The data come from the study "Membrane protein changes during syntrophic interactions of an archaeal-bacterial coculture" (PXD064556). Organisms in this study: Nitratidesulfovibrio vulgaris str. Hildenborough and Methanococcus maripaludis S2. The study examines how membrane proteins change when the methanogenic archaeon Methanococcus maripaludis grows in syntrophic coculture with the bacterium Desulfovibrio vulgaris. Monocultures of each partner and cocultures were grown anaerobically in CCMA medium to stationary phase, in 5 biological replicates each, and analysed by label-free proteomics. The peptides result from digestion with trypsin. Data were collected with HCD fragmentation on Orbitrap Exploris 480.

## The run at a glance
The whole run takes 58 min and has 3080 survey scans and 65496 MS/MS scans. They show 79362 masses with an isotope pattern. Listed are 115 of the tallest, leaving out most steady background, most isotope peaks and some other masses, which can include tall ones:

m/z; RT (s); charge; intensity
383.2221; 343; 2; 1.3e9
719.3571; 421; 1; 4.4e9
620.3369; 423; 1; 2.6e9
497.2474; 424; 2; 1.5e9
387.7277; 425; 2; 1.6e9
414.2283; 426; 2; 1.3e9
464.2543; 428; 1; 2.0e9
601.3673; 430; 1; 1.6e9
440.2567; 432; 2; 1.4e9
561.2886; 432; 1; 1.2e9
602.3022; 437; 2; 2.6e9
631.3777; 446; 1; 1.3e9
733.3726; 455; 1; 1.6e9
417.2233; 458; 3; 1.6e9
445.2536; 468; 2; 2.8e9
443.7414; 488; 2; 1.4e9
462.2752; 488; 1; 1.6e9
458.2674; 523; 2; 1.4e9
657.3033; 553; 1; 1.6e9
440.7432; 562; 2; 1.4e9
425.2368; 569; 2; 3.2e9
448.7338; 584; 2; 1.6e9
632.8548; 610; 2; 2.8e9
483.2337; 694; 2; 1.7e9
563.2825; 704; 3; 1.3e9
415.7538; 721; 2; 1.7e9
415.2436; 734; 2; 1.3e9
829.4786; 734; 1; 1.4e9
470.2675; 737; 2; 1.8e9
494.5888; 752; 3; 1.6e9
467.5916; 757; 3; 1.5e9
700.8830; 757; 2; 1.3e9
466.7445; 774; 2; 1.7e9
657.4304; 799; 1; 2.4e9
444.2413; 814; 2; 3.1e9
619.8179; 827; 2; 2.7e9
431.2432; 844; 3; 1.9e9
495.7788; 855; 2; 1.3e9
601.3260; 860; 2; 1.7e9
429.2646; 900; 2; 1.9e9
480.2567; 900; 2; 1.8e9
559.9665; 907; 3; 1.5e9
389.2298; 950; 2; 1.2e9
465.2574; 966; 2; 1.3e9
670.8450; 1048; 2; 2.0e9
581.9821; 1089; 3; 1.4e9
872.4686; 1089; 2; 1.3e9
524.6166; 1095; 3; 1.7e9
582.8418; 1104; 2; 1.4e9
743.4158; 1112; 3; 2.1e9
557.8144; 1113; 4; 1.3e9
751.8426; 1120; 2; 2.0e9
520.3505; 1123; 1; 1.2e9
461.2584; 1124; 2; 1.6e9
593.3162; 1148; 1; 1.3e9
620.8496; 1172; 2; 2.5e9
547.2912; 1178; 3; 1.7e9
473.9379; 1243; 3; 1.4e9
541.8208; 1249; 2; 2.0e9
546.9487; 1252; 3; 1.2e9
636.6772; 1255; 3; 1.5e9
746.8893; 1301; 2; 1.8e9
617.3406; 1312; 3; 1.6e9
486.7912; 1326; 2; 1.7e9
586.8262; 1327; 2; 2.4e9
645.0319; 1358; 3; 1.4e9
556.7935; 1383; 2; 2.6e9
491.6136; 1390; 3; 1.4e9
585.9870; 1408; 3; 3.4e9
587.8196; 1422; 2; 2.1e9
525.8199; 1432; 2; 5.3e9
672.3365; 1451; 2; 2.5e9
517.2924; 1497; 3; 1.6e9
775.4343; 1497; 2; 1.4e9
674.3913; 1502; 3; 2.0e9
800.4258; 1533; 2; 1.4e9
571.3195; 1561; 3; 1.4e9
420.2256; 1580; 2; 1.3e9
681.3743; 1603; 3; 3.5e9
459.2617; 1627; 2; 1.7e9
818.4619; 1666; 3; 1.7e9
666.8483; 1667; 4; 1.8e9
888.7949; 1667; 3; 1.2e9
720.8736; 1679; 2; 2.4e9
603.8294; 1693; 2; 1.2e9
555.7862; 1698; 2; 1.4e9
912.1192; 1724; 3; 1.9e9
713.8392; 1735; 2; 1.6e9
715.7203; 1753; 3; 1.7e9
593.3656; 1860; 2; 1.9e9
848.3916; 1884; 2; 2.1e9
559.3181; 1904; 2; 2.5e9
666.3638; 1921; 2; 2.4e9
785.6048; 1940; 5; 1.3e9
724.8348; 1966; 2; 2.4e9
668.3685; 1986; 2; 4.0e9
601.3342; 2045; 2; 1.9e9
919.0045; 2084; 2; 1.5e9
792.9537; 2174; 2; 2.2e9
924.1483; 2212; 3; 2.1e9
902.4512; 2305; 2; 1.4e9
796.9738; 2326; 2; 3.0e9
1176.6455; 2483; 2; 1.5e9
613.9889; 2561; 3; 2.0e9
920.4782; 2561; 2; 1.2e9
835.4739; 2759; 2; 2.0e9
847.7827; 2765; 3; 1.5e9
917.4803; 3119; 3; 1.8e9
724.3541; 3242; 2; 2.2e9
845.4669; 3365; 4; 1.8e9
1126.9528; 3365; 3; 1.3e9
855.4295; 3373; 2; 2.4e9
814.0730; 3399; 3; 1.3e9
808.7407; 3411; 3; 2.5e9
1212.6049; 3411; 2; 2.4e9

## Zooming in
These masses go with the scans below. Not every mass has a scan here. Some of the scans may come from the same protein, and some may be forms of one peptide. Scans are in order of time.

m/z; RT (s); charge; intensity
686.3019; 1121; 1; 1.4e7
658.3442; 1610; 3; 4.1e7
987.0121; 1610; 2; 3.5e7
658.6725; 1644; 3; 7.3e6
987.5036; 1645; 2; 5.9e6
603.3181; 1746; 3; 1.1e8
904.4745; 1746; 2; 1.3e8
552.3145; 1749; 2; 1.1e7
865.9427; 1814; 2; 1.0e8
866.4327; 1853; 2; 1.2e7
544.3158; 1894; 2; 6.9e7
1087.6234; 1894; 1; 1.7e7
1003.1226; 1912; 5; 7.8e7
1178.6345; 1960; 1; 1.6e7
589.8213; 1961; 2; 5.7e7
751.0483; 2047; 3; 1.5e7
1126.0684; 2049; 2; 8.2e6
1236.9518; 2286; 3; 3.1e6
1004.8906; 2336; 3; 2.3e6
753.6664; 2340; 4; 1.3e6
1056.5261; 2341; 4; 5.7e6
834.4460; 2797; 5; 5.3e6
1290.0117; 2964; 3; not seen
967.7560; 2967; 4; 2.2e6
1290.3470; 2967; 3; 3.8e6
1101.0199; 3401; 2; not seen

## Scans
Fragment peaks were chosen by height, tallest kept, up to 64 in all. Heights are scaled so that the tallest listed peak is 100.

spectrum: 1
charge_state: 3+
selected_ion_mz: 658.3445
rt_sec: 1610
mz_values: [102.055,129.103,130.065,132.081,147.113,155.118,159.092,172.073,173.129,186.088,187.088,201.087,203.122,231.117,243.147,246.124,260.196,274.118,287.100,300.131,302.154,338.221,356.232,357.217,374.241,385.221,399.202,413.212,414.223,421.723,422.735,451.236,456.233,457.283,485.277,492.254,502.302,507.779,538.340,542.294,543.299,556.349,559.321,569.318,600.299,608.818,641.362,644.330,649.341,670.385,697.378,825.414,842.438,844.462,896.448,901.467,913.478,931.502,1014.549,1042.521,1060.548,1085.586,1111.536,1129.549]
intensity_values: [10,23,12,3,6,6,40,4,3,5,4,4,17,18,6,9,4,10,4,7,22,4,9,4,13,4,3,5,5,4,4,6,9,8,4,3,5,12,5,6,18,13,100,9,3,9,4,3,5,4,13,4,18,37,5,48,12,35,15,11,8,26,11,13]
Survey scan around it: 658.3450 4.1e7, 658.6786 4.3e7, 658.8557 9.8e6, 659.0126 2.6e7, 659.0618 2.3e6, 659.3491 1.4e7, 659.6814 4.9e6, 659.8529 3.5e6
What each peak is: 102.055 [imm E] | 129.103 [y1-H2O] | 147.113 [y1] | 159.092 [imm W] | 172.073 [NG internal] | 186.088 [GQ internal] | 201.087 [AE internal] | 243.147 [b3] | 246.124 [SW-CO internal] | 260.196 [y2] | 274.118 [SW internal] | 287.100 [NGD internal] | 300.131 [GQN internal] | 338.221 [b4-H2O] | 356.232 [b4] | 357.217 [y3-NH3] | 374.241 [y3] | 399.202 [VGQN internal] | 413.212 [b9-NH3 2+] | 414.223 [y7-NH3 2+] | 421.723 [b9 2+] | 422.735 [y7 2+] | 457.283 [b5] | 485.277 [y4-NH3] | 502.302 [y4] | 538.340 [b6-H2O] | 542.294 [y5-NH3] | 556.349 [b6] | 559.321 [y5] | 641.362 [y6-NH3] | 670.385 [b7] | 825.414 [b9-NH3] | 842.438 [b9] | 844.462 [y7] | 896.448 [b10-NH3] | 913.478 [b10] | 931.502 [y8] | 1042.521 [b11] | 1060.548 [y9] | 1111.536 [b12-H2O] | 1129.549 [b12]
Suggested sequence: GGKITVNGDAESWVGQNLK (secure)
Further peaks fit a co-eluting peptide: VMALGFQLSHGR, charge 2, m/z 658.35; its peaks: 231.117 [b2] | 302.154 [b3] | 456.233 [y4] | 569.318 [y5] | 697.378 [y6] | 901.467 [y8] | 1014.549 [y9] | 1085.586 [y10]

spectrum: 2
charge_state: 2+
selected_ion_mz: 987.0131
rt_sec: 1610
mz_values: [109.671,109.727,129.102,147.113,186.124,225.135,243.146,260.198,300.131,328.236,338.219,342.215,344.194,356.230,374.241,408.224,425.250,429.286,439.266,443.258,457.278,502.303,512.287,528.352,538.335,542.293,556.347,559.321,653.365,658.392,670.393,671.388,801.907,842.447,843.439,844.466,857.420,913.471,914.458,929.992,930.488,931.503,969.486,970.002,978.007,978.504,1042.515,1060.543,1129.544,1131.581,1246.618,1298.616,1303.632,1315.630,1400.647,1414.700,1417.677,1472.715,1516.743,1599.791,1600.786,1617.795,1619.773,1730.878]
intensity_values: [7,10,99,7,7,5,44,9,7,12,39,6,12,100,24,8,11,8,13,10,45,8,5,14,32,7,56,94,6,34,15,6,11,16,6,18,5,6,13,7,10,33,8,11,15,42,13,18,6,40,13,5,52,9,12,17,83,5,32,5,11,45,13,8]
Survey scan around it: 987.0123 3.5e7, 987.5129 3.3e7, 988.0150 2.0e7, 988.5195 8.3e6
Same neutral mass as scan 1, at another charge and at about the same time. Shared peaks include scan 1's y1, y2, y3, y4, y5, y7, y8 and y9.
What each peak is: 129.102 [y1-H2O] | 147.113 [y1] | 186.124 [GK internal] | 225.135 [b3-H2O] | 243.146 [b3] | 260.198 [y2] | 300.131 [GQN internal] | 328.236 [a4] | 338.219 [b4-H2O] | 356.230 [b4] | 374.241 [y3] | 429.286 [a5] | 439.266 [b5-H2O] | 457.278 [b5] | 502.303 [y4] | 528.352 [a6] | 538.335 [b6-H2O] | 542.293 [y5-NH3] | 556.347 [b6] | 559.321 [y5] | 653.365 [b7-NH3] | 658.392 [y6] | 670.393 [b7] | 842.447 [b9] | 844.466 [y7] | 857.420 [b17 2+] | 913.471 [b10] | 929.992 [y17 2+] | 930.488 [y17 2+ M+1] | 931.503 [y8] | 978.007 [precursor-H2O 2+] | 978.504 [precursor-NH3 2+] | 1042.515 [b11] | 1060.543 [y9] | 1129.544 [b12] | 1131.581 [y10] | 1246.618 [y11] | 1298.616 [b13-NH3] | 1303.632 [y12] | 1315.630 [b13] | 1400.647 [y13-NH3] | 1414.700 [b14] | 1417.677 [y13] | 1516.743 [y14] | 1599.791 [b16] | 1617.795 [y15] | 1730.878 [y16]
Suggested sequence: GGKITVNGDAESWVGQNLK (secure)

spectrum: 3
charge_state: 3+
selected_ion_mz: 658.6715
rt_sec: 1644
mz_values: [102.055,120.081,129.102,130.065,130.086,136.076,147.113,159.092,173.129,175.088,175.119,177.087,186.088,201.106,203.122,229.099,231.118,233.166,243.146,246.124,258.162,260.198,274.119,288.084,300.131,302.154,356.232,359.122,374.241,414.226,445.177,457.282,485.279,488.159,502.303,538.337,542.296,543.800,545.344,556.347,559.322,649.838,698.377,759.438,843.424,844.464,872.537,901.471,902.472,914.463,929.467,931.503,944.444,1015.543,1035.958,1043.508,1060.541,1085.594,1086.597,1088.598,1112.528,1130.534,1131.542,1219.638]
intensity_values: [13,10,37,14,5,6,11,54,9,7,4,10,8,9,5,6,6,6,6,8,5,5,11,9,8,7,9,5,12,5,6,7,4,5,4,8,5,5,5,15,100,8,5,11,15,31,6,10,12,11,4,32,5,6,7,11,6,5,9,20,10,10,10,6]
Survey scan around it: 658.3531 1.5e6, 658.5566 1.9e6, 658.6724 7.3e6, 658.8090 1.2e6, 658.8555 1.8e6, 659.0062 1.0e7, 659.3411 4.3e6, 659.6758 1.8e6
Compared with scan 1, the neutral mass is about 0.98 Da heavier. Recurring here: that scan's y1, y2, y3, y4, y5, y7, y8 and y9. Shifted by that mass: that scan's b9 to 843.424, b10 to 914.463, b11 to 1043.508, b12 to 1130.534.
What each peak is: 102.055 [imm E] | 129.102 [y1-H2O] | 130.086 [y1-NH3] | 147.113 [y1] | 159.092 [imm W] | 186.088 [GQ internal] | 243.146 [b3] | 246.124 [SW-CO internal] | 260.198 [y2] | 274.119 [SW internal] | 288.084 [N[Deamidated]GD internal] | 300.131 [GQN internal] | 356.232 [b4] | 359.122 [N[Deamidated]GDA internal] | 374.241 [y3] | 414.226 [y7-NH3 2+] | 457.282 [b5] | 485.279 [y4-NH3] | 502.303 [y4] | 538.337 [b6-H2O] | 542.296 [y5-NH3] | 556.347 [b6] | 559.322 [y5] | 843.424 [b9] | 844.464 [y7] | 914.463 [b10] | 931.503 [y8] | 1043.508 [b11] | 1060.541 [y9] | 1112.528 [b12-H2O] | 1130.534 [b12] | 1131.542 [b12 M+1]
Suggested sequence: GGKITVN[Deamidated]GDAESWVGQNLK (probable)

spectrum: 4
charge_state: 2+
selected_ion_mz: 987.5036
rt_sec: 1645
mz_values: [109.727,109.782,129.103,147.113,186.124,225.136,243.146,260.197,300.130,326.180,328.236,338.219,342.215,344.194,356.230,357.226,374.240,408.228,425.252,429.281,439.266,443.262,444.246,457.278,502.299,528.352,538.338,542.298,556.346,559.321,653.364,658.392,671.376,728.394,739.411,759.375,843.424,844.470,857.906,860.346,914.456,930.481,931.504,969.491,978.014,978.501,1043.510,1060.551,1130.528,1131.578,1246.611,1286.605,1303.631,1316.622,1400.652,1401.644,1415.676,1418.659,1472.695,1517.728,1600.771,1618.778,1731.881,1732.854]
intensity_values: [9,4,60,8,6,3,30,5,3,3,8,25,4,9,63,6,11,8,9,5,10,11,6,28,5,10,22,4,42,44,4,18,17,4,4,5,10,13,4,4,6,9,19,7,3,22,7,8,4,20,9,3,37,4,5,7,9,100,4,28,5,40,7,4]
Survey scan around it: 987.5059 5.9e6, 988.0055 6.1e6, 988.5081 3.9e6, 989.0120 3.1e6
Same neutral mass as scan 3, at another charge and at about the same time. Shared peaks include scan 3's y1, y2, y3, y4, y5, y7, y8 and y9.
What each peak is: 129.103 [y1-H2O] | 147.113 [y1] | 186.124 [GK internal] | 225.136 [b3-H2O] | 243.146 [b3] | 260.197 [y2] | 300.130 [GQN internal] | 328.236 [a4] | 338.219 [b4-H2O] | 356.230 [b4] | 374.240 [y3] | 429.281 [a5] | 439.266 [b5-H2O] | 457.278 [b5] | 502.299 [y4] | 528.352 [a6] | 538.338 [b6-H2O] | 542.298 [y5-NH3] | 556.346 [b6] | 559.321 [y5] | 653.364 [b7-H2O] | 658.392 [y6] | 671.376 [b7] | 728.394 [b8] | 759.375 [y14 2+] | 843.424 [b9] | 844.470 [y7] | 857.906 [b17 2+] | 914.456 [b10] | 930.481 [y17 2+] | 931.504 [y8] | 978.501 [precursor-H2O 2+] | 1043.510 [b11] | 1060.551 [y9] | 1130.528 [b12] | 1131.578 [y10] | 1246.611 [y11] | 1286.605 [y12-NH3] | 1303.631 [y12] | 1316.622 [b13] | 1400.652 [y13-H2O] | 1401.644 [y13-NH3] | 1415.676 [b14] | 1418.659 [y13] | 1472.695 [b15] | 1517.728 [y14] | 1600.771 [b16] | 1618.778 [y15] | 1731.881 [y16]
Suggested sequence: GGKITVN[Deamidated]GDAESWVGQNLK (secure)

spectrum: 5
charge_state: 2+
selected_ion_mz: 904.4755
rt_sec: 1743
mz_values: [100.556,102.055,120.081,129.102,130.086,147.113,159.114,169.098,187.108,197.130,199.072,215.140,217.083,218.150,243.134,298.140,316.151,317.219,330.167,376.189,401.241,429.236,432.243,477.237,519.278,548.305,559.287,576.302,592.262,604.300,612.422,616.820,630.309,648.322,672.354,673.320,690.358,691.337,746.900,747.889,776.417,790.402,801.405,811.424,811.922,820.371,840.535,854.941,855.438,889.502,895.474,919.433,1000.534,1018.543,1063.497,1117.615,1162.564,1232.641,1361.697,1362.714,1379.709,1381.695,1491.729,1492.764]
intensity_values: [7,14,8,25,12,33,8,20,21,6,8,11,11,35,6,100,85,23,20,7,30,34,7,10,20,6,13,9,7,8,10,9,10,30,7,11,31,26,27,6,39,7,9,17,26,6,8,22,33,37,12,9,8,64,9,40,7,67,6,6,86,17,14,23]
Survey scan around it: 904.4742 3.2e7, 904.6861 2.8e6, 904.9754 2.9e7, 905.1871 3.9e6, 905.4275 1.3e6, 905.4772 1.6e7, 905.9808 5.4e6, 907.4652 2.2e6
What each peak is: 102.055 [imm E] | 120.081 [imm F] | 129.102 [y1-H2O] | 130.086 [y1-NH3] | 147.113 [y1] | 159.114 [a2] | 169.098 [b2-H2O] | 187.108 [b2] | 199.072 [SE-H2O internal] | 215.140 [EI-CO internal] | 217.083 [SE internal] | 218.150 [y2] | 243.134 [EI internal] | 298.140 [b3-H2O] | 316.151 [b3] | 317.219 [y3] | 330.167 [SEI internal] | 376.189 [IFD internal] | 401.241 [a4] | 429.236 [b4] | 432.243 [y4] | 477.237 [SEIF internal] | 519.278 [y5] | 576.302 [b5] | 616.820 [y11 2+] | 630.309 [y6-H2O] | 648.322 [y6] | 673.320 [b6-H2O] | 690.358 [y12 2+] | 691.337 [b6] | 746.900 [y13 2+] | 776.417 [y7] | 790.402 [b7] | 811.424 [y14 2+] | 811.922 [y14 2+ M+1] | 854.941 [y15 2+] | 855.438 [y15 2+ M+1] | 889.502 [y8] | 895.474 [precursor-H2O 2+] | 1000.534 [y9-H2O] | 1018.543 [y9] | 1117.615 [y10] | 1232.641 [y11] | 1361.697 [y12-H2O] | 1379.709 [y12] | 1491.729 [b13]
Suggested sequence: VSEIFDVELKESDVAK (secure)

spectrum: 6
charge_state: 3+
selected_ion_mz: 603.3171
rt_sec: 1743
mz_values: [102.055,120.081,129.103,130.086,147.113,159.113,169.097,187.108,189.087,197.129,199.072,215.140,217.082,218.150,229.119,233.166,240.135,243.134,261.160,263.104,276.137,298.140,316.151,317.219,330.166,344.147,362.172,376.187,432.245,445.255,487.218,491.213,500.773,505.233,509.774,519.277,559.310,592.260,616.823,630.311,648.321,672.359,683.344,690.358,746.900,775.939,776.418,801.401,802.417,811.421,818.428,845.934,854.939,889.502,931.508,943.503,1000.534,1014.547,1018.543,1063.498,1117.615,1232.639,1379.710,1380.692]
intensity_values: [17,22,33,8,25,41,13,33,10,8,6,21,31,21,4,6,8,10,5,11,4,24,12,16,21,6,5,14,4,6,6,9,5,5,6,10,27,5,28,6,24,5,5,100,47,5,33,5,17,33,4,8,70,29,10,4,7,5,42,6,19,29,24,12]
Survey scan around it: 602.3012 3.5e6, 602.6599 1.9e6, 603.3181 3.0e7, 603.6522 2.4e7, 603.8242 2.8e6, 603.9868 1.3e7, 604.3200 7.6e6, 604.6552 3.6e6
The same neutral mass as scan 5, in a different charge state and at about the same time. Recurring here: scan 5's y10, y11, y11 2+, y12, y12 2+, y13 2+, y14 2+ and y15 2+.
What each peak is: 102.055 [imm E] | 120.081 [imm F] | 129.103 [y1-H2O] | 130.086 [y1-NH3] | 147.113 [y1] | 159.113 [y3 2+] | 169.097 [b2-H2O] | 187.108 [b2] | 189.087 [SE-CO internal] | 199.072 [SE-H2O internal] | 215.140 [EI-CO internal] | 217.082 [SE internal] | 218.150 [y2] | 229.119 [VE internal] | 233.166 [IF-CO internal] | 243.134 [EI internal] | 261.160 [IF internal] | 263.104 [FD internal] | 298.140 [b3-H2O] | 316.151 [b3] | 317.219 [y3] | 330.166 [SEI internal] | 344.147 [DVE internal] | 362.172 [FDV internal] | 376.187 [IFD internal] | 432.245 [y4] | 445.255 [y8 2+] | 491.213 [FDVE internal] | 500.773 [y9-H2O 2+] | 505.233 [EIFD internal] | 509.774 [y9 2+] | 519.277 [y5] | 559.310 [y10 2+] | 616.823 [y11 2+] | 630.311 [y6-H2O] | 648.321 [y6] | 690.358 [y12 2+] | 746.900 [y13 2+] | 776.418 [y7] | 802.417 [y14-H2O 2+] | 811.421 [y14 2+] | 845.934 [y15-H2O 2+] | 854.939 [y15 2+] | 889.502 [y8] | 1000.534 [y9-H2O] | 1018.543 [y9] | 1117.615 [y10] | 1232.639 [y11] | 1379.710 [y12]
Suggested sequence: VSEIFDVELKESDVAK (secure)

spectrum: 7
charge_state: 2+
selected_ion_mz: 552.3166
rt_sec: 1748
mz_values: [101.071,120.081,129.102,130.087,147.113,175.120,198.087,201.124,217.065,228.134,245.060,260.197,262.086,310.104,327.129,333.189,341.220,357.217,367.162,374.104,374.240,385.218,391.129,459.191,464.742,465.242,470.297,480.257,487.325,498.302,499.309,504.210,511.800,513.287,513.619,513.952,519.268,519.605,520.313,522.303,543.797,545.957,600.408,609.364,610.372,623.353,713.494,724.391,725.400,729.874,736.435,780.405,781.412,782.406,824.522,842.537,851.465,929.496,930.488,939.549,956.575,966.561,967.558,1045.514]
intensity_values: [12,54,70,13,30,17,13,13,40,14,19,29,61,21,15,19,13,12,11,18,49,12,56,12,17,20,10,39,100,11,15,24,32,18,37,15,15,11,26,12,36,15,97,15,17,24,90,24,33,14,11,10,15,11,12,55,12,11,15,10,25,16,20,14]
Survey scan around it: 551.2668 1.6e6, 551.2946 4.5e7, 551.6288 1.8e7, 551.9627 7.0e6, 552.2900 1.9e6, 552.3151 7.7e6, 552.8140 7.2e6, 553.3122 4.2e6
What each peak is: 129.102 [y1-H2O] | 130.087 [y1-NH3] | 147.113 [y1] | 198.087 [b2-CH4SO] | 228.134 [LN internal] | 245.060 [b2-NH3] | 260.197 [y2] | 262.086 [b2] | 327.129 [b3-CH4SO] | 341.220 [ILN internal] | 357.217 [y3-NH3] | 374.104 [b3-NH3] | 374.240 [y3] | 391.129 [b3] | 470.297 [y4-NH3] | 487.325 [y4] | 504.210 [b4] | 520.313 [precursor-CH4SO 2+] | 543.797 [precursor-NH3 2+] | 600.408 [y5] | 713.494 [y6] | 824.522 [y7-H2O] | 842.537 [y7] | 939.549 [y8-NH3] | 956.575 [y8]
Suggested sequence: M[Oxidation]NELILNLK (probable)
Further peaks fit a co-eluting peptide: DLRIPEFGDKFASR, charge 3, m/z 550.96; its peaks: 175.120 [y1] | 333.189 [y3] | 385.218 [b3] | 480.257 [y4] | 498.302 [b4] | 780.405 [y7]

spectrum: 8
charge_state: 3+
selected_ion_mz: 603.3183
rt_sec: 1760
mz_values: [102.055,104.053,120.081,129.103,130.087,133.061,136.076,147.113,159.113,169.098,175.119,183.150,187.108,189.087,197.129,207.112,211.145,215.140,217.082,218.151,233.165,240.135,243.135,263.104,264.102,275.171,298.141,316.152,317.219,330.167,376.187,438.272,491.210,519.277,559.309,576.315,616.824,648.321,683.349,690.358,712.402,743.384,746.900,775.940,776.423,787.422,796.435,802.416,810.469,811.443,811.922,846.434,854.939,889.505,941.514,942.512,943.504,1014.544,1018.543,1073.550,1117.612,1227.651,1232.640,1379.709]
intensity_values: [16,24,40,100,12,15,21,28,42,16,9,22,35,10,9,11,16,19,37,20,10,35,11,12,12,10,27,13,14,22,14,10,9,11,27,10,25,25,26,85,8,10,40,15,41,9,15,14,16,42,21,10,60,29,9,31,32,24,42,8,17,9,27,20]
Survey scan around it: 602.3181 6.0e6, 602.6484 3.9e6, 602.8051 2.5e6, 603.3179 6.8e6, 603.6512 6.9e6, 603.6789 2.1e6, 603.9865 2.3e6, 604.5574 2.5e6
The same neutral mass as scan 5, at another charge and at about the same time. The peaks in common include scan 5's y9, y10, y11, y11 2+, y12, y12 2+, y13 2+ and y15 2+.
What each peak is: 102.055 [imm E] | 120.081 [imm F] | 129.103 [y1-H2O] | 130.087 [y1-NH3] | 147.113 [y1] | 159.113 [y3 2+] | 169.098 [b2-H2O] | 187.108 [b2] | 189.087 [SE-CO internal] | 215.140 [EI-CO internal] | 217.082 [SE internal] | 218.151 [y2] | 243.135 [EI internal] | 263.104 [FD internal] | 298.141 [b3-H2O] | 316.152 [b3] | 317.219 [y3] | 330.167 [SEI internal] | 376.187 [IFD internal] | 519.277 [y5] | 559.309 [y10 2+] | 616.824 [y11 2+] | 648.321 [y6] | 690.358 [y12 2+] | 746.900 [y13 2+] | 776.423 [y7] | 802.416 [y14-H2O 2+] | 854.939 [y15 2+] | 889.505 [y8] | 1018.543 [y9] | 1117.612 [y10] | 1232.640 [y11] | 1379.709 [y12]
Suggested sequence: VSEIFDVELKESDVAK (secure)

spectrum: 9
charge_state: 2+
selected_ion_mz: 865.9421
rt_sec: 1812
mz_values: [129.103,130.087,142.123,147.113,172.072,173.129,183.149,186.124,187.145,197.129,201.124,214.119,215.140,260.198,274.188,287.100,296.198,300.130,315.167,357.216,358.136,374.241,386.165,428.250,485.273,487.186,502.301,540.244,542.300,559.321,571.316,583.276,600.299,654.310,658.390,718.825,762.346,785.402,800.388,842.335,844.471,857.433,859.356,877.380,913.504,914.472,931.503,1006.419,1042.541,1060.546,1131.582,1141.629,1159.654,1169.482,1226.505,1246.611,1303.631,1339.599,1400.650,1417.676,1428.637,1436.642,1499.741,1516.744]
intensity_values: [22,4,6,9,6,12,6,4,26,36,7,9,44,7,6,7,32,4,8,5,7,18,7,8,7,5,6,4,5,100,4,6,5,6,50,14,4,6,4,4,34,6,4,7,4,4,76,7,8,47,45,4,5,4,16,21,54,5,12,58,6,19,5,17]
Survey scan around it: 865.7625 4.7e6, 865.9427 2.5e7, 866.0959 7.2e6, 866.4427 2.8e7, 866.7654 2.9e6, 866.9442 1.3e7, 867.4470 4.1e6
Relative to scan 2, the neutral mass is about 242.14 Da lighter. Recurring here: that scan's y7, y8, y9, y10, y11, y12, y13 and y14. Moved by the same mass: that scan's b5 to 215.140 (b2 here), b7 to 428.250 (b4 here), b9 to 600.299 (b6 here), b11 to 800.388 (b8 here).
What each peak is: 129.103 [y1-H2O] | 130.087 [y1-NH3] | 147.113 [y1] | 172.072 [NG internal] | 173.129 [TV-CO internal] | 186.124 [VN-CO internal] | 187.145 [a2] | 197.129 [b2-H2O] | 201.124 [TV internal] | 214.119 [VN internal] | 215.140 [b2] | 260.198 [y2] | 287.100 [NGD internal] | 296.198 [b3-H2O] | 300.130 [GQN internal] | 315.167 [TVN internal] | 357.216 [y3-NH3] | 358.136 [NGDA internal] | 374.241 [y3] | 386.165 [VNGD internal] | 428.250 [b4] | 485.273 [b5] | 502.301 [y4] | 542.300 [y5-NH3] | 559.321 [y5] | 583.276 [b6-NH3] | 600.299 [b6] | 654.310 [b7-NH3] | 658.390 [y6] | 800.388 [b8] | 844.471 [y7] | 857.433 [precursor-NH3 2+] | 914.472 [y8-NH3] | 931.503 [y8] | 1042.541 [y9-H2O] | 1060.546 [y9] | 1131.582 [y10] | 1246.611 [y11] | 1303.631 [y12] | 1400.650 [y13-NH3] | 1417.676 [y13] | 1516.744 [y14]
Suggested sequence: ITVNGDAESWVGQNLK (secure)

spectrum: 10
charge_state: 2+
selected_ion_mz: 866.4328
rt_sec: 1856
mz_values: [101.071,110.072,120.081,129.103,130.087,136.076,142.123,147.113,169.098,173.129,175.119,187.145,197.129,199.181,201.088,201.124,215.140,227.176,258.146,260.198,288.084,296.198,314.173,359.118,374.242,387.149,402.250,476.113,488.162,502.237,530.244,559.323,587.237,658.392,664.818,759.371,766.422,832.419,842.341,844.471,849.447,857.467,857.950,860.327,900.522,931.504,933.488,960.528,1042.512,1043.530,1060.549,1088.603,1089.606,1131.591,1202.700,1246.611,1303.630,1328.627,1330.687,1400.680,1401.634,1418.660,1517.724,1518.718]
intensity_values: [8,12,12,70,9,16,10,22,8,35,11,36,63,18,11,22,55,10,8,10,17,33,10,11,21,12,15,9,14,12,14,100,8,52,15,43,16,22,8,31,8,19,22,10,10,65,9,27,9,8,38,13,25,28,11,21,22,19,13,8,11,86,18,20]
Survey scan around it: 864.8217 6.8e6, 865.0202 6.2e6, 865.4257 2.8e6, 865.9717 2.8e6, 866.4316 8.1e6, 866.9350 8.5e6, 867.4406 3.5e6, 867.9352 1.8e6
Against scan 9, the neutral mass is about 0.98 Da heavier. The peaks in common include scan 9's y5, y6, y7, y8, y9, y10, y11 and y12. Moved by the same mass: scan 9's y13 to 1418.660, y14 to 1517.724.
What each peak is: 101.071 [imm Q] | 129.103 [y1-H2O] | 130.087 [y1-NH3] | 147.113 [y1] | 173.129 [TV-CO internal] | 187.145 [a2] | 197.129 [b2-H2O] | 201.088 [AE internal] | 201.124 [TV internal] | 215.140 [b2] | 260.198 [y2] | 288.084 [N[Deamidated]GD internal] | 296.198 [b3-H2O] | 374.242 [y3] | 559.323 [y5] | 658.392 [y6] | 759.371 [y14 2+] | 844.471 [y7] | 931.504 [y8] | 1043.530 [y9-NH3] | 1060.549 [y9] | 1131.591 [y10] | 1246.611 [y11] | 1303.630 [y12] | 1401.634 [y13-NH3] | 1418.660 [y13] | 1517.724 [y14] | 1518.718 [y14 M+1]
Suggested sequence: ITVN[Deamidated]GDAESWVGQNLK (secure)

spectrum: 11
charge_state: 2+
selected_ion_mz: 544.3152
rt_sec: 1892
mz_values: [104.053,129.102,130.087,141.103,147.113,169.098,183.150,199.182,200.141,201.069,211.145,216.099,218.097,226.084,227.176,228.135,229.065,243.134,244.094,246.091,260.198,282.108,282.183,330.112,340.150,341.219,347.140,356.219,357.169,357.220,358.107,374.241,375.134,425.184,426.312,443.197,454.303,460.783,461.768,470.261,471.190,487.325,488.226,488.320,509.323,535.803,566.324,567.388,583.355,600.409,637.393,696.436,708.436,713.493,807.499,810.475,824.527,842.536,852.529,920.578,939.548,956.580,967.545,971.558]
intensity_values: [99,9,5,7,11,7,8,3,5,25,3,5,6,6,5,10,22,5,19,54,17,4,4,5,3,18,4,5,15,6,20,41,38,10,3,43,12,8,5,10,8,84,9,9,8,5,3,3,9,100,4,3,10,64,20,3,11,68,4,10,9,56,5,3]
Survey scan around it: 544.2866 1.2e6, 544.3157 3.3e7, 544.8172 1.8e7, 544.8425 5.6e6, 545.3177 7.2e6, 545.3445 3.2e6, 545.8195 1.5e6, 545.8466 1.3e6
Relative to scan 7, the neutral mass is about 16.00 Da lighter. Recurring here: that scan's y1, y2, y3, y4, y5, y6, y7 and y8. Shifted by that mass: scan 7's b3 to 375.134.
What each peak is: 104.053 [imm M] | 129.102 [y1-H2O] | 130.087 [y1-NH3] | 147.113 [y1] | 199.182 [LI-CO internal] | 200.141 [LN-CO internal] | 216.099 [NE-CO internal] | 218.097 [a2] | 226.084 [NE-H2O internal] | 227.176 [LI internal] | 228.135 [LN internal] | 229.065 [b2-NH3] | 243.134 [EL internal] | 244.094 [NE internal] | 246.091 [b2] | 260.198 [y2] | 341.219 [ILN internal] | 347.140 [a3] | 356.219 [ELI internal] | 358.107 [b3-NH3] | 374.241 [y3] | 375.134 [b3] | 454.303 [LILN internal] | 470.261 [NELI internal] | 471.190 [b4-NH3] | 487.325 [y4] | 535.803 [precursor-NH3 2+] | 600.409 [y5] | 713.493 [y6] | 824.527 [y7-H2O] | 842.536 [y7] | 939.548 [y8-NH3] | 956.580 [y8]
Suggested sequence: MNELILNLK (secure)
Further peaks fit a co-eluting peptide: APIVAIYLTK, charge 2, m/z 544.84; its peaks: 169.098 [b2] | 282.183 [b3] | 637.393 [y5] | 708.436 [y6] | 807.499 [y7] | 920.578 [y8]

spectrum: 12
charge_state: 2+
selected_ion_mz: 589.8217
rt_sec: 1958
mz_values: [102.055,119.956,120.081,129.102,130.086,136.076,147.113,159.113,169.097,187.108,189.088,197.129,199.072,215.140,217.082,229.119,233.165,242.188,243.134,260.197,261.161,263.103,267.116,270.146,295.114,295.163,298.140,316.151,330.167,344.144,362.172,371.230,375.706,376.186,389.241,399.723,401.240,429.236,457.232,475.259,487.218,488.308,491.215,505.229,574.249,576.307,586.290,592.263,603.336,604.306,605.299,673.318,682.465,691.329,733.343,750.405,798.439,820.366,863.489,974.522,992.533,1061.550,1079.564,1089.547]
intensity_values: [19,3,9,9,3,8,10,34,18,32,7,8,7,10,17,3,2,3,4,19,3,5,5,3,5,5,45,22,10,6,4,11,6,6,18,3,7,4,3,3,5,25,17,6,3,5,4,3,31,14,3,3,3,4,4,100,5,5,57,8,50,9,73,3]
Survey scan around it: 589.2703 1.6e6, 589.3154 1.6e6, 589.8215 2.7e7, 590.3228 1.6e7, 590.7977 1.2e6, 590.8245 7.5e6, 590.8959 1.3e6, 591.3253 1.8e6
Compared with scan 6, the neutral mass is about 629.30 Da lighter. Recurring here: that scan's b2, b3 and y1. Moved by the same mass: scan 6's y8 to 260.197 (y2 here), y9 to 389.241 (y3 here), y10 to 488.308 (y4 here), y11 to 603.336 (y5 here), y12 to 750.405 (y6 here).
What each peak is: 102.055 [imm E] | 120.081 [imm F] | 129.102 [y1-H2O] | 130.086 [y1-NH3] | 147.113 [y1] | 159.113 [a2] | 169.097 [b2-H2O] | 187.108 [b2] | 189.088 [SE-CO internal] | 199.072 [SE-H2O internal] | 215.140 [EI-CO internal] | 217.082 [SE internal] | 229.119 [VE internal] | 233.165 [IF-CO internal] | 242.188 [y2-H2O] | 243.134 [EI internal] | 260.197 [y2] | 261.161 [IF internal] | 263.103 [FD internal] | 298.140 [b3-H2O] | 316.151 [b3] | 330.167 [SEI internal] | 344.144 [DVE internal] | 362.172 [FDV internal] | 371.230 [y3-H2O] | 375.706 [y6 2+] | 376.186 [IFD internal] | 389.241 [y3] | 401.240 [a4] | 429.236 [b4] | 457.232 [DVEL internal] | 475.259 [IFDV internal] | 488.308 [y4] | 491.215 [FDVE internal] | 505.229 [EIFD internal] | 576.307 [b5] | 603.336 [y5] | 673.318 [b6-H2O] | 691.329 [b6] | 750.405 [y6] | 863.489 [y7] | 974.522 [y8-H2O] | 992.533 [y8] | 1061.550 [y9-H2O] | 1079.564 [y9]
Suggested sequence: VSEIFDVELK (secure)

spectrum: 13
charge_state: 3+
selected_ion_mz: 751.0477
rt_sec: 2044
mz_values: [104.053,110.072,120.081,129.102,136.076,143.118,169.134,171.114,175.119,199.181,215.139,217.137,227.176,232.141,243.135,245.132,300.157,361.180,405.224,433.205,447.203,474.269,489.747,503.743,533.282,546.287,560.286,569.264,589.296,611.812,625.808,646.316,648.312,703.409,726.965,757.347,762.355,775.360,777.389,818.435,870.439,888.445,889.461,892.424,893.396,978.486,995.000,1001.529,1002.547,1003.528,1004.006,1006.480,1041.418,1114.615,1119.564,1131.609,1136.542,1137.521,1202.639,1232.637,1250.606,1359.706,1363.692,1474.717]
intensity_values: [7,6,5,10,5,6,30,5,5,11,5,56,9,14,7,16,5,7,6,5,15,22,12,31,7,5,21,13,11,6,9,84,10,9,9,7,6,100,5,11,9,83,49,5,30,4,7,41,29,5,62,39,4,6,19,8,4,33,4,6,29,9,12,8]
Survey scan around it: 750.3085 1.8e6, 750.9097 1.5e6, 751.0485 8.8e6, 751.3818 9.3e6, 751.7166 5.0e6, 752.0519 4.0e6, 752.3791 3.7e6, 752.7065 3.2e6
What each peak is: 104.053 [imm M] | 110.072 [imm H] | 175.119 [y1] | 199.181 [II-CO internal] | 215.139 [IE-CO internal] | 217.137 [a2] | 227.176 [II internal] | 232.141 [y2] | 243.135 [IE internal] | 245.132 [b2] | 361.180 [y3] | 474.269 [y4] | 503.743 [b10 2+] | 569.264 [b11 2+] | 589.296 [y5] | 625.808 [b12 2+] | 646.316 [y6] | 648.312 [P[Oxidation]GIH[Oxidation]PN internal] | 757.347 [y7-H2O] | 775.360 [y7] | 777.389 [y15-NH3 2+] | 870.439 [y8-H2O] | 888.445 [y8] | 978.486 [a10] | 995.000 [y19-H2O 2+] | 1001.529 [y9] | 1004.006 [y19 2+] | 1006.480 [b10] | 1114.615 [y10] | 1137.521 [b11] | 1250.606 [b12] | 1359.706 [y13] | 1363.692 [b13]
Suggested sequence: IMP[Oxidation]GIH[Oxidation]PNGGMIIIEGDIEGR (outside chance); alternatively IMP[Oxidation]GIHPNGGM[Oxidation]IIIEGDIEGR (outside chance); alternatively IMP[Oxidation]GIHP[Oxidation]NGGMIIIEGDIEGR (outside chance); alternatively IM[Oxidation]P[Oxidation]GIHPNGGMIIIEGDIEGR (outside chance)
The site of the modification is ambiguous.
Further peaks fit a co-eluting peptide: GIEAEIADGVTVATR, charge 2, m/z 751.40; its peaks: 171.114 [b2] | 300.157 [b3] | 703.409 [y7] | 818.435 [y8] | 1131.609 [y11] | 1202.639 [y12]

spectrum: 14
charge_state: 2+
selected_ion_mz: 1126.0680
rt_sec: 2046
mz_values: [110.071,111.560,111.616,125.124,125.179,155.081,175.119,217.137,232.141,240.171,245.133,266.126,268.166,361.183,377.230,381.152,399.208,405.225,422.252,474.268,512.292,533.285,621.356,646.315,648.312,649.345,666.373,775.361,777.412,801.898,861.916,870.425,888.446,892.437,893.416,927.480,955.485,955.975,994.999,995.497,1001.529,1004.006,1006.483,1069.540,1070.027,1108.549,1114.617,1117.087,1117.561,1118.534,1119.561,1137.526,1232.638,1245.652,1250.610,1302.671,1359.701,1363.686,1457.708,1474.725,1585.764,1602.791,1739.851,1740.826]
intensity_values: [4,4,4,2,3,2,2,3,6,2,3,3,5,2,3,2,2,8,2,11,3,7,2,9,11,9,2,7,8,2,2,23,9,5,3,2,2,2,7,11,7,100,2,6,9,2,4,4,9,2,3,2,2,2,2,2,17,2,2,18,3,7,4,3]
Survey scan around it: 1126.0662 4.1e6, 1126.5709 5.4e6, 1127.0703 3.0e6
What each peak is: 110.071 [imm H] | 155.081 [PG internal] | 175.119 [y1] | 217.137 [a2] | 232.141 [y2] | 245.133 [b2] | 268.166 [PGI internal] | 361.183 [y3] | 399.208 [b4] | 405.225 [PGIH internal] | 474.268 [y4] | 512.292 [b5] | 621.356 [a6] | 646.315 [y6] | 649.345 [b6] | 775.361 [y7] | 801.898 [y15 2+] | 861.916 [y16-NH3 2+] | 870.425 [y16 2+] | 888.446 [y8] | 955.485 [y18 2+] | 994.999 [y19-H2O 2+] | 995.497 [y19-NH3 2+] | 1001.529 [y9] | 1004.006 [y19 2+] | 1069.540 [y20 2+] | 1114.617 [y10] | 1117.561 [precursor-NH3 2+] | 1137.526 [b11] | 1250.610 [b12] | 1363.686 [b13] | 1585.764 [y15-NH3] | 1602.791 [y15] | 1739.851 [y16]
Suggested sequence: IMPGIHP[Oxidation]NGGM[Oxidation]IIIEGDIEGR (probable)

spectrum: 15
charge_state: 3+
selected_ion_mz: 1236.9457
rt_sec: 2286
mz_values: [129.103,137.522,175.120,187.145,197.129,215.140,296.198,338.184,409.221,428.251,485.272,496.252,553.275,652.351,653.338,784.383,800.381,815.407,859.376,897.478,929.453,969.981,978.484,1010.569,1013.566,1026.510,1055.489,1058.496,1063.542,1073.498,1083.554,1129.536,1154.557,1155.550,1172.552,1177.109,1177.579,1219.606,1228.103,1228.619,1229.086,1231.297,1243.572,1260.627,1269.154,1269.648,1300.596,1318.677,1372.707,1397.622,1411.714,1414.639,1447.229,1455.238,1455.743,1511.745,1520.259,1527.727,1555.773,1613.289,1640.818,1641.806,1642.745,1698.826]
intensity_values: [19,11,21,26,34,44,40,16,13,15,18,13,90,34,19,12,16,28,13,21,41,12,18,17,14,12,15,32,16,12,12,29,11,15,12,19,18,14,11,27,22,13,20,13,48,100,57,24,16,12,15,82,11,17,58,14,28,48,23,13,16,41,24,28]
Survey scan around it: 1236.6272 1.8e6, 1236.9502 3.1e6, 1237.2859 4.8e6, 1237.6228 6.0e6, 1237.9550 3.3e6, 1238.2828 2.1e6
Relative to scan 9, this peptide measures about 1977.95 Da heavier. Shared peaks include scan 9's b2, b4, b5 and b8.
What each peak is: 175.120 [y1] | 187.145 [a2] | 197.129 [b2-H2O] | 215.140 [b2] | 296.198 [b3-H2O] | 338.184 [y2] | 409.221 [y3] | 428.251 [b4] | 485.272 [b5] | 496.252 [y4] | 553.275 [y5] | 652.351 [y6] | 800.381 [b8] | 815.407 [y7] | 929.453 [y8] | 978.484 [b19 2+] | 1026.510 [b20-NH3 2+] | 1055.489 [b10-H2O] | 1058.496 [y9] | 1073.498 [b10] | 1129.536 [y10] | 1154.557 [b11-H2O] | 1155.550 [b11-NH3] | 1172.552 [b11] | 1243.572 [y11] | 1260.627 [y24-NH3 2+] | 1269.154 [y24 2+] | 1269.648 [y24 2+ M+1] | 1300.596 [y12] | 1318.677 [y25 2+] | 1397.622 [y13-NH3] | 1411.714 [y26 2+] | 1414.639 [y13] | 1455.238 [y27 2+] | 1520.259 [b29-H2O 2+] | 1527.727 [y14] | 1640.818 [y15] | 1641.806 [b32-H2O 2+]
Suggested sequence: ITVNGDAESWVGQNLKGGEIIINGNAENYVGSAYR (secure)

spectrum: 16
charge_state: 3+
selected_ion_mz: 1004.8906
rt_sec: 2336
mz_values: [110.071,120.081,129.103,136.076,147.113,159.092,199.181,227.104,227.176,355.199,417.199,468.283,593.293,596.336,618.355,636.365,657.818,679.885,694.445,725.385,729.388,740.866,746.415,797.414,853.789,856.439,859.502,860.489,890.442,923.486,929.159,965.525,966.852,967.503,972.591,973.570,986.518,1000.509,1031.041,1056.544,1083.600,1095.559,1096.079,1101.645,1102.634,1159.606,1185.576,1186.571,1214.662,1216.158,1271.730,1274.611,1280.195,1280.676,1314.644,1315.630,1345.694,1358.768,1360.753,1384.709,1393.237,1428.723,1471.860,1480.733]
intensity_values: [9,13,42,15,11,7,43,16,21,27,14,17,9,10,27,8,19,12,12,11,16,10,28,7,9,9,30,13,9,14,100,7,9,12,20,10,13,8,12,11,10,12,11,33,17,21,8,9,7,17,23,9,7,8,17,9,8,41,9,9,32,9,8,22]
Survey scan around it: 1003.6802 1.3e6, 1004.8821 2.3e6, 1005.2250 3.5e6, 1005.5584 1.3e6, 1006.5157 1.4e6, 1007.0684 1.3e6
What each peak is: 129.103 [y1-H2O] | 147.113 [y1] | 199.181 [a2] | 227.104 [PE internal] | 227.176 [b2] | 355.199 [PEK internal] | 468.283 [LPEK internal] | 596.336 [PEKIQ internal] | 618.355 [y6] | 636.365 [y12 2+] | 679.885 [y13 2+] | 694.445 [b6] | 725.385 [PEKIQE internal] | 729.388 [y7-NH3] | 746.415 [y7] | 859.502 [y8] | 929.159 [y25 3+] | 965.525 [y18 2+] | 966.852 [y26 3+] | 972.591 [y9] | 1031.041 [y19 2+] | 1083.600 [y10-H2O] | 1095.559 [y20 2+] | 1101.645 [y10] | 1159.606 [y21 2+] | 1216.158 [y22 2+] | 1271.730 [y12] | 1280.195 [y23 2+] | 1358.768 [y13] | 1384.709 [y25-NH3 2+] | 1393.237 [y25 2+] | 1471.860 [y14]
Suggested sequence: ILPEKIQEMSLEEISGIELIQGNKTAK at M+1 (uncertain); alternatively IIPEKIQEMSLEEISGIELIQGNKTAK at M+1 (uncertain)
Leucine and isoleucine cannot be told apart here.

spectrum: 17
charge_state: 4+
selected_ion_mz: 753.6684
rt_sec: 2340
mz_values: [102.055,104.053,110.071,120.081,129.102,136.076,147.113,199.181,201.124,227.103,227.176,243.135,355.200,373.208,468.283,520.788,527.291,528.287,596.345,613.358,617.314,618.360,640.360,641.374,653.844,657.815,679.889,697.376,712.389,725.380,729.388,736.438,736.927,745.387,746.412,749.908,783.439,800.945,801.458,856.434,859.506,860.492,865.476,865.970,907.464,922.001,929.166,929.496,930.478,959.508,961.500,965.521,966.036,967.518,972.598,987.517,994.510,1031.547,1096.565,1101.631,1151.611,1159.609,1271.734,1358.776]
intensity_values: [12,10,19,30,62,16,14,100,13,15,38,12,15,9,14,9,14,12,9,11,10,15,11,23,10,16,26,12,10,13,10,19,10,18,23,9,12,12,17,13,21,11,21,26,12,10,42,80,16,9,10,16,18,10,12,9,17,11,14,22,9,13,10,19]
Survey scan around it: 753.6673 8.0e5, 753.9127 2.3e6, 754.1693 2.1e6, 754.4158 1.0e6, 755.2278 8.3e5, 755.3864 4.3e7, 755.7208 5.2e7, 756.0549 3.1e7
What each peak is: 102.055 [imm E] | 104.053 [imm M] | 129.102 [y1-H2O] | 147.113 [y1] | 199.181 [a2] | 201.124 [y2-NH3] | 227.103 [PE internal] | 227.176 [b2] | 243.135 [LE internal] | 355.200 [PEK internal] | 468.283 [LPEK internal] | 596.345 [PEKIQ internal] | 618.360 [y6] | 679.889 [y13 2+] | 697.376 [b12-H2O 2+] | 729.388 [y7-NH3] | 736.438 [y14 2+] | 746.412 [y7] | 800.945 [y15 2+] | 859.506 [y8] | 865.476 [y16 2+] | 865.970 [y16 2+ M+1] | 922.001 [y17 2+] | 929.166 [y25 3+] | 929.496 [y25 3+ M+1] | 965.521 [y18 2+] | 972.598 [y9] | 1101.631 [y10] | 1151.611 [b10-H2O] | 1159.609 [y21 2+] | 1271.734 [y12] | 1358.776 [y13]
Suggested sequence: ILPEKIQEMSLEEISGIELIQGNKTAK (uncertain); alternatively IIPEKIQEMSLEEISGIELIQGNKTAK (uncertain)
Leucine and isoleucine cannot be told apart here.

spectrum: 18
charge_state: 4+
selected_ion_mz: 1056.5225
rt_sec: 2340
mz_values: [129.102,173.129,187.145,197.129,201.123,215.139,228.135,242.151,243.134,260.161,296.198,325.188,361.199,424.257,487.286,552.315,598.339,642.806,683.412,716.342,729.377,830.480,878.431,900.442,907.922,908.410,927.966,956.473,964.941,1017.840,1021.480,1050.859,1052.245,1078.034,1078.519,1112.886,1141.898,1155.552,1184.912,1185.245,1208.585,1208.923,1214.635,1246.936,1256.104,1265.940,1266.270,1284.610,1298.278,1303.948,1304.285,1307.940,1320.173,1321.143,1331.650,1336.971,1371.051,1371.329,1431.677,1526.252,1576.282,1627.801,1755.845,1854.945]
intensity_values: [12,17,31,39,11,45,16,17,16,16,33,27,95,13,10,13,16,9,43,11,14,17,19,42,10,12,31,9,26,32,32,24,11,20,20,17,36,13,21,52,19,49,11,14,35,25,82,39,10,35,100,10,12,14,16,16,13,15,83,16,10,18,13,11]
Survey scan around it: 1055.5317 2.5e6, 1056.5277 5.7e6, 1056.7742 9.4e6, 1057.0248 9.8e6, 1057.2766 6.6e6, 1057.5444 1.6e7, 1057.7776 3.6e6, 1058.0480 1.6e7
What each peak is: 173.129 [TV-CO internal] | 187.145 [a2] | 197.129 [b2-H2O] | 201.123 [TV internal] | 215.139 [b2] | 228.135 [NL internal] | 243.134 [EI internal] | 296.198 [b3-H2O] | 361.199 [y2] | 907.922 [y16 2+] | 964.941 [y17 2+] | 1017.840 [y28 3+] | 1021.480 [y18 2+] | 1050.859 [y29 3+] | 1052.245 [precursor-NH3 4+] | 1078.034 [y19 2+] | 1112.886 [y30 3+] | 1141.898 [y31 3+] | 1184.912 [y32 3+] | 1185.245 [y32 3+ M+1] | 1208.585 [y33 3+] | 1208.923 [y33 3+ M+1] | 1246.936 [y34 3+] | 1256.104 [y23 2+] | 1265.940 [y35 3+] | 1266.270 [y35 3+ M+1] | 1303.948 [y36 3+] | 1304.285 [y36 3+ M+1] | 1320.173 [y24 2+] | 1336.971 [y37 3+] | 1526.252 [y28 2+]
Suggested sequence: ITVNGDAESWVGQNLKGGEIIINGNAENYVGSAYRGDWR (probable)

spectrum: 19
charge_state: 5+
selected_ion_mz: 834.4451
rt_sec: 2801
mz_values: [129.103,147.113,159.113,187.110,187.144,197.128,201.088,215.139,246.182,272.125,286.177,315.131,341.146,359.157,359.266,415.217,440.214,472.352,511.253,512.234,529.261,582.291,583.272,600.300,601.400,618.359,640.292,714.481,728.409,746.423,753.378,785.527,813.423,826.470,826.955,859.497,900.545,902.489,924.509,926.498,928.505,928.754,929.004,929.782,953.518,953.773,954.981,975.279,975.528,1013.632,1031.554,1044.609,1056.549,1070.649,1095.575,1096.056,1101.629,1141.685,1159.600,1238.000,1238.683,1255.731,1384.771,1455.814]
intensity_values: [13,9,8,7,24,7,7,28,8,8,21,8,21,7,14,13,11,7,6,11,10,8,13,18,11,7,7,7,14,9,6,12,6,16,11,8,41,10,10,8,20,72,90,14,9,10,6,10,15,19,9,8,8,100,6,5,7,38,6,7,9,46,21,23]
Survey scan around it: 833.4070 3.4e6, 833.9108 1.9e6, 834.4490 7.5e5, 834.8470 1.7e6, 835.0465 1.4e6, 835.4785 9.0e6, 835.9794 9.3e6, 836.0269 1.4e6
What each peak is: 129.103 [y1-H2O] | 147.113 [y1] | 272.125 [b3] | 341.146 [b4-H2O] | 359.157 [b4] | 440.214 [b5-H2O] | 618.359 [y6] | 728.409 [y7-H2O] | 746.423 [y7] | 859.497 [y8] | 1095.575 [y20 2+] | 1101.629 [y10] | 1159.600 [y21 2+]
Suggested sequence: GDVSVPVEMDKILPEKIQEMSLEEISGIELIQGNKTAK (outside chance); alternatively GDVSVPVEMDKIIPEKIQEMSLEEISGIELIQGNKTAK (outside chance)
Leucine and isoleucine cannot be told apart here.

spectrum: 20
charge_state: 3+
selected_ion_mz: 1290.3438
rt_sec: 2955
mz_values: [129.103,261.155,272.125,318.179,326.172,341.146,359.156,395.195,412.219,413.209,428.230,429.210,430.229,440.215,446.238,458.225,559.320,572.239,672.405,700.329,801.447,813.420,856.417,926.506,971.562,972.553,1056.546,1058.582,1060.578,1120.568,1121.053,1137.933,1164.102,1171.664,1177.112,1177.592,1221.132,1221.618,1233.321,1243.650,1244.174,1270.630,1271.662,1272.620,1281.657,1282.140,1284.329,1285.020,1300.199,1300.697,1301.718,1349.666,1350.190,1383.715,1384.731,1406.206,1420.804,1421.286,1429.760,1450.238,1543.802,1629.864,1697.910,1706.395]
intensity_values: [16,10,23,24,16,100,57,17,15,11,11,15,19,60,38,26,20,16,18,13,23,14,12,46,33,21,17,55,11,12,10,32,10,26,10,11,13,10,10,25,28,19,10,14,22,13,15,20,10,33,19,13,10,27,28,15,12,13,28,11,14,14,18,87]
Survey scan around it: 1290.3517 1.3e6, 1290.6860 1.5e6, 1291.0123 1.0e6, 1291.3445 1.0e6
What each peak is: 129.103 [y1-H2O] | 261.155 [y2] | 272.125 [b3] | 318.179 [y3] | 326.172 [PVE internal] | 341.146 [b4-H2O] | 359.156 [b4] | 429.210 [y4-NH3] | 430.229 [a5] | 440.215 [b5-H2O] | 446.238 [y4] | 458.225 [b5] | 559.320 [y5] | 572.239 [PVEMD internal] | 672.405 [y6] | 700.329 [PVEMDK internal] | 801.447 [y7] | 971.562 [y9] | 1058.582 [y10] | 1120.568 [b20 2+] | 1164.102 [b21 2+] | 1171.664 [y11] | 1243.650 [y22 2+] | 1270.630 [b12] | 1284.329 [precursor-H2O 3+] | 1300.199 [y23 2+] | 1300.697 [y12] | 1349.666 [b24 2+] | 1383.715 [b13] | 1406.206 [b25 2+] | 1429.760 [y13] | 1543.802 [y27 2+] | 1629.864 [y15] | 1706.395 [y30 2+]
Suggested sequence: GDVSVPVEMDKILPEKIQ[Deamidated]EMSLEEISGIELIQGNK (uncertain); alternatively GDVSVPVEMDKIIPEKIQ[Deamidated]EMSLEEISGIELIQGNK (uncertain)
Leucine and isoleucine cannot be told apart here.

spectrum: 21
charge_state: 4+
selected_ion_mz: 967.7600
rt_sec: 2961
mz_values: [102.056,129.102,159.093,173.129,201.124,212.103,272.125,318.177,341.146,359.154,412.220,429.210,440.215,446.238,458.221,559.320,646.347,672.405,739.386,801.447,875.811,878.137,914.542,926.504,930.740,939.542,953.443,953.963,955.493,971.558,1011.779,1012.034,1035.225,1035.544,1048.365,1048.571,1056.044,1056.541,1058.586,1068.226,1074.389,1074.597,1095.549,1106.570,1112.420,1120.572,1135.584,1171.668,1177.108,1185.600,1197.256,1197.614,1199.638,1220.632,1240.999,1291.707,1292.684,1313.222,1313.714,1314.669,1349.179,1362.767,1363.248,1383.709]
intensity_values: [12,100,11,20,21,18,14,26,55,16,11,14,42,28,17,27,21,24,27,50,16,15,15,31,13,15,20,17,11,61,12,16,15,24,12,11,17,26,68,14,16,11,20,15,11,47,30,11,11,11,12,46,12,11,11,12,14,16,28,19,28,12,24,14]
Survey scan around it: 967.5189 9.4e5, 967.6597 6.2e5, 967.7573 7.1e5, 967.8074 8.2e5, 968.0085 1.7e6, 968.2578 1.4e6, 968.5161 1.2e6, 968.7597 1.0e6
What each peak is: 102.056 [imm E] | 129.102 [y1-H2O] | 272.125 [b3] | 318.177 [y3] | 341.146 [b4-H2O] | 359.154 [b4] | 429.210 [y4-NH3] | 440.215 [b5-H2O] | 446.238 [y4] | 458.221 [b5] | 559.320 [y5] | 672.405 [y6] | 801.447 [y7] | 914.542 [y8] | 971.558 [y9] | 1058.586 [y10] | 1171.668 [y11] | 1185.600 [y21-H2O 2+] | 1199.638 [y32 3+] | 1349.179 [b24 2+] | 1383.709 [b13]
Suggested sequence: GDVSVPVEMDKILPEKIQEMSLEEISGIELIQGNK (uncertain); alternatively GDVSVPVEMDKIIPEKIQEMSLEEISGIELIQGNK (uncertain)
Leucine and isoleucine cannot be told apart here.

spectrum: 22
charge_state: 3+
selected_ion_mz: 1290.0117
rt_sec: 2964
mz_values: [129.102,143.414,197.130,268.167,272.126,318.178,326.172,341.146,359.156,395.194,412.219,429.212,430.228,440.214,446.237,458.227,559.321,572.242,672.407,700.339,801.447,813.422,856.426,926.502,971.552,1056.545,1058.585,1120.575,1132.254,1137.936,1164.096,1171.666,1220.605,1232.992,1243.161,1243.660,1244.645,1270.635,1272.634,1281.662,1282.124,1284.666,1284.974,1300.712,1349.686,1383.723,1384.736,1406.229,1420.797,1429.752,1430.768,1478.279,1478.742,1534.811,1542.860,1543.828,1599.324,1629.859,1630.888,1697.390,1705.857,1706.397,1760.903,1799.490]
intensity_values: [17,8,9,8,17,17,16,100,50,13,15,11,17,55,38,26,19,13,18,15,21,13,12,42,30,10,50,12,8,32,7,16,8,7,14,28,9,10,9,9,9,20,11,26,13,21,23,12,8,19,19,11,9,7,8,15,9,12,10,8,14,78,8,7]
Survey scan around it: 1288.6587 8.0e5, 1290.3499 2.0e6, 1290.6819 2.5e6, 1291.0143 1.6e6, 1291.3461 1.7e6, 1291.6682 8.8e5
What each peak is: 129.102 [y1-H2O] | 197.130 [VP internal] | 272.126 [b3] | 318.178 [y3] | 326.172 [PVE internal] | 341.146 [b4-H2O] | 359.156 [b4] | 429.212 [y4-NH3] | 430.228 [a5] | 440.214 [b5-H2O] | 446.237 [y4] | 458.227 [b5] | 559.321 [y5] | 572.242 [PVEMD internal] | 672.407 [y6] | 700.339 [PVEMDK internal] | 801.447 [y7] | 971.552 [y9] | 1058.585 [y10] | 1171.666 [y11] | 1243.161 [y22 2+] | 1243.660 [y22 2+ M+1] | 1270.635 [b12] | 1284.666 [b23 2+] | 1300.712 [y12] | 1383.723 [b13] | 1384.736 [b13 M+1] | 1429.752 [y13] | 1430.768 [y13 M+1] | 1534.811 [y27-NH3 2+] | 1542.860 [y14] | 1599.324 [y28-NH3 2+] | 1629.859 [y15] | 1697.390 [y30-NH3 2+] | 1760.903 [y16]
Suggested sequence: GDVSVPVEMDKILPEKIQEMSLEEISGIELIQGNK (uncertain); alternatively GDVSVPVEMDKIIPEKIQEMSLEEISGIELIQGNK (uncertain)
Leucine and isoleucine cannot be told apart here.

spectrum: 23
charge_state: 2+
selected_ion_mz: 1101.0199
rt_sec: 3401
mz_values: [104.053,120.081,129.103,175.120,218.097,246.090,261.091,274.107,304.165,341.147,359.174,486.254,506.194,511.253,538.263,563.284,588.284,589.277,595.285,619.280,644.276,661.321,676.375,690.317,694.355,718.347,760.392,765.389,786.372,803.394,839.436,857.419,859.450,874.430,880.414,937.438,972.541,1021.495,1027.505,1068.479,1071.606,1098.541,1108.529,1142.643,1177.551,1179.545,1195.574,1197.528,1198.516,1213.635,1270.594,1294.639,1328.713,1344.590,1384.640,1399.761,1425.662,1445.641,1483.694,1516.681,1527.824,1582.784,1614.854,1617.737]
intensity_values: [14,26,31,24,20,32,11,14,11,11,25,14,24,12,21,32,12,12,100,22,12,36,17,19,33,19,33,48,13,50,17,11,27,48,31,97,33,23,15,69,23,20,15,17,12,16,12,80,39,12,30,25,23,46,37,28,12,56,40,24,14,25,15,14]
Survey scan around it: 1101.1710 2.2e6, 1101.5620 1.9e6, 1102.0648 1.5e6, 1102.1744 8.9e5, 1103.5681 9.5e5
What each peak is: 104.053 [imm M] | 129.103 [y1-H2O] | 274.107 [SGE internal] | 506.194 [b5] | 563.284 [y5] | 619.280 [b6] | 676.375 [y6] | 718.347 [b7] | 839.436 [y7] | 1027.505 [y9] | 1098.541 [y10] | 1195.574 [y11-H2O] | 1270.594 [y12] | 1344.590 [b14-H2O] | 1384.640 [y13] | 1483.694 [y14] | 1582.784 [y15]
Suggested sequence: MTSGEIVVNGDAGMYIGVEMK (secure)
Further peaks fit a co-eluting peptide: KNMMNAIAFSSVMEQTATFEMGDAVGSFER, charge 3, m/z 1100.50; its peaks: 175.120 [y1] | 304.165 [y2] | 538.263 [y4] | 595.285 [y5] | 694.355 [y6] | 765.389 [y7] | 803.394 [b7] | 874.430 [b8] | 937.438 [y9] | 1068.479 [y10] | 1108.529 [b10] | 1197.528 [y11] | 1294.639 [b12] | 1445.641 [y13] | 1516.681 [y14] | 1617.737 [y15]

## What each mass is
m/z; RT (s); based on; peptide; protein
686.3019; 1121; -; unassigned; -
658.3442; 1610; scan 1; GGKITVNGDAESWVGQNLK; fwdC
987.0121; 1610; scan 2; GGKITVNGDAESWVGQNLK; fwdC
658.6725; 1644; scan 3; GGKITVN[Deamidated]GDAESWVGQNLK; fwdC
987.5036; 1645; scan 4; GGKITVN[Deamidated]GDAESWVGQNLK; fwdC
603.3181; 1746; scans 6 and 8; VSEIFDVELKESDVAK; fwdC
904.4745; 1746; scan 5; VSEIFDVELKESDVAK; fwdC
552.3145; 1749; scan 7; M[Oxidation]NELILNLK; fwdC
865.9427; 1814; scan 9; ITVNGDAESWVGQNLK; fwdC
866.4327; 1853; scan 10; ITVN[Deamidated]GDAESWVGQNLK; fwdC
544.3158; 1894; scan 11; MNELILNLK; fwdC
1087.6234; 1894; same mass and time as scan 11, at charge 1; MNELILNLK; fwdC
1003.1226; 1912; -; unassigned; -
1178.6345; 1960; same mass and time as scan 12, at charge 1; VSEIFDVELK; fwdC
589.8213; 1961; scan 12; VSEIFDVELK; fwdC
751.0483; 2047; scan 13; IMP[Oxidation]GIH[Oxidation]PNGGMIIIEGDIEGR (site uncertain); a variant or close relative of fwdC
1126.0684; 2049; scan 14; IMPGIHP[Oxidation]NGGM[Oxidation]IIIEGDIEGR; a variant or close relative of fwdC
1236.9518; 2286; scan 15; ITVNGDAESWVGQNLKGGEIIINGNAENYVGSAYR; fwdC
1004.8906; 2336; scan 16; ILPEKIQEMSLEEISGIELIQGNKTAK at M+1 (I or L uncertain); fwdC
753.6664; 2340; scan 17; ILPEKIQEMSLEEISGIELIQGNKTAK (I or L uncertain); fwdC
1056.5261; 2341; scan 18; ITVNGDAESWVGQNLKGGEIIINGNAENYVGSAYRGDWR; fwdC
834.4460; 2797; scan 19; GDVSVPVEMDKILPEKIQEMSLEEISGIELIQGNKTAK (only a guess); fwdC, if the peptide is right
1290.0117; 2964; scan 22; GDVSVPVEMDKILPEKIQEMSLEEISGIELIQGNK (I or L uncertain); fwdC
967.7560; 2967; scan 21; GDVSVPVEMDKILPEKIQEMSLEEISGIELIQGNK (I or L uncertain); fwdC
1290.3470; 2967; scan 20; GDVSVPVEMDKILPEKIQ[Deamidated]EMSLEEISGIELIQGNK (I or L uncertain); fwdC
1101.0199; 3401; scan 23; MTSGEIVVNGDAGMYIGVEMK; fwdC

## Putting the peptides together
- Scans 1, 2, 3, 4, 5, 6, 7, 8, 9, 10, 11, 12, 13, 14, 15, 16, 17, 18, 20, 21, 22 and 23: 11 peptides of Tungsten-containing formylmethanofuran dehydrogenase 2 subunit C (fwdC, P0CW43) or of its close relatives. Scan 19 may belong here too.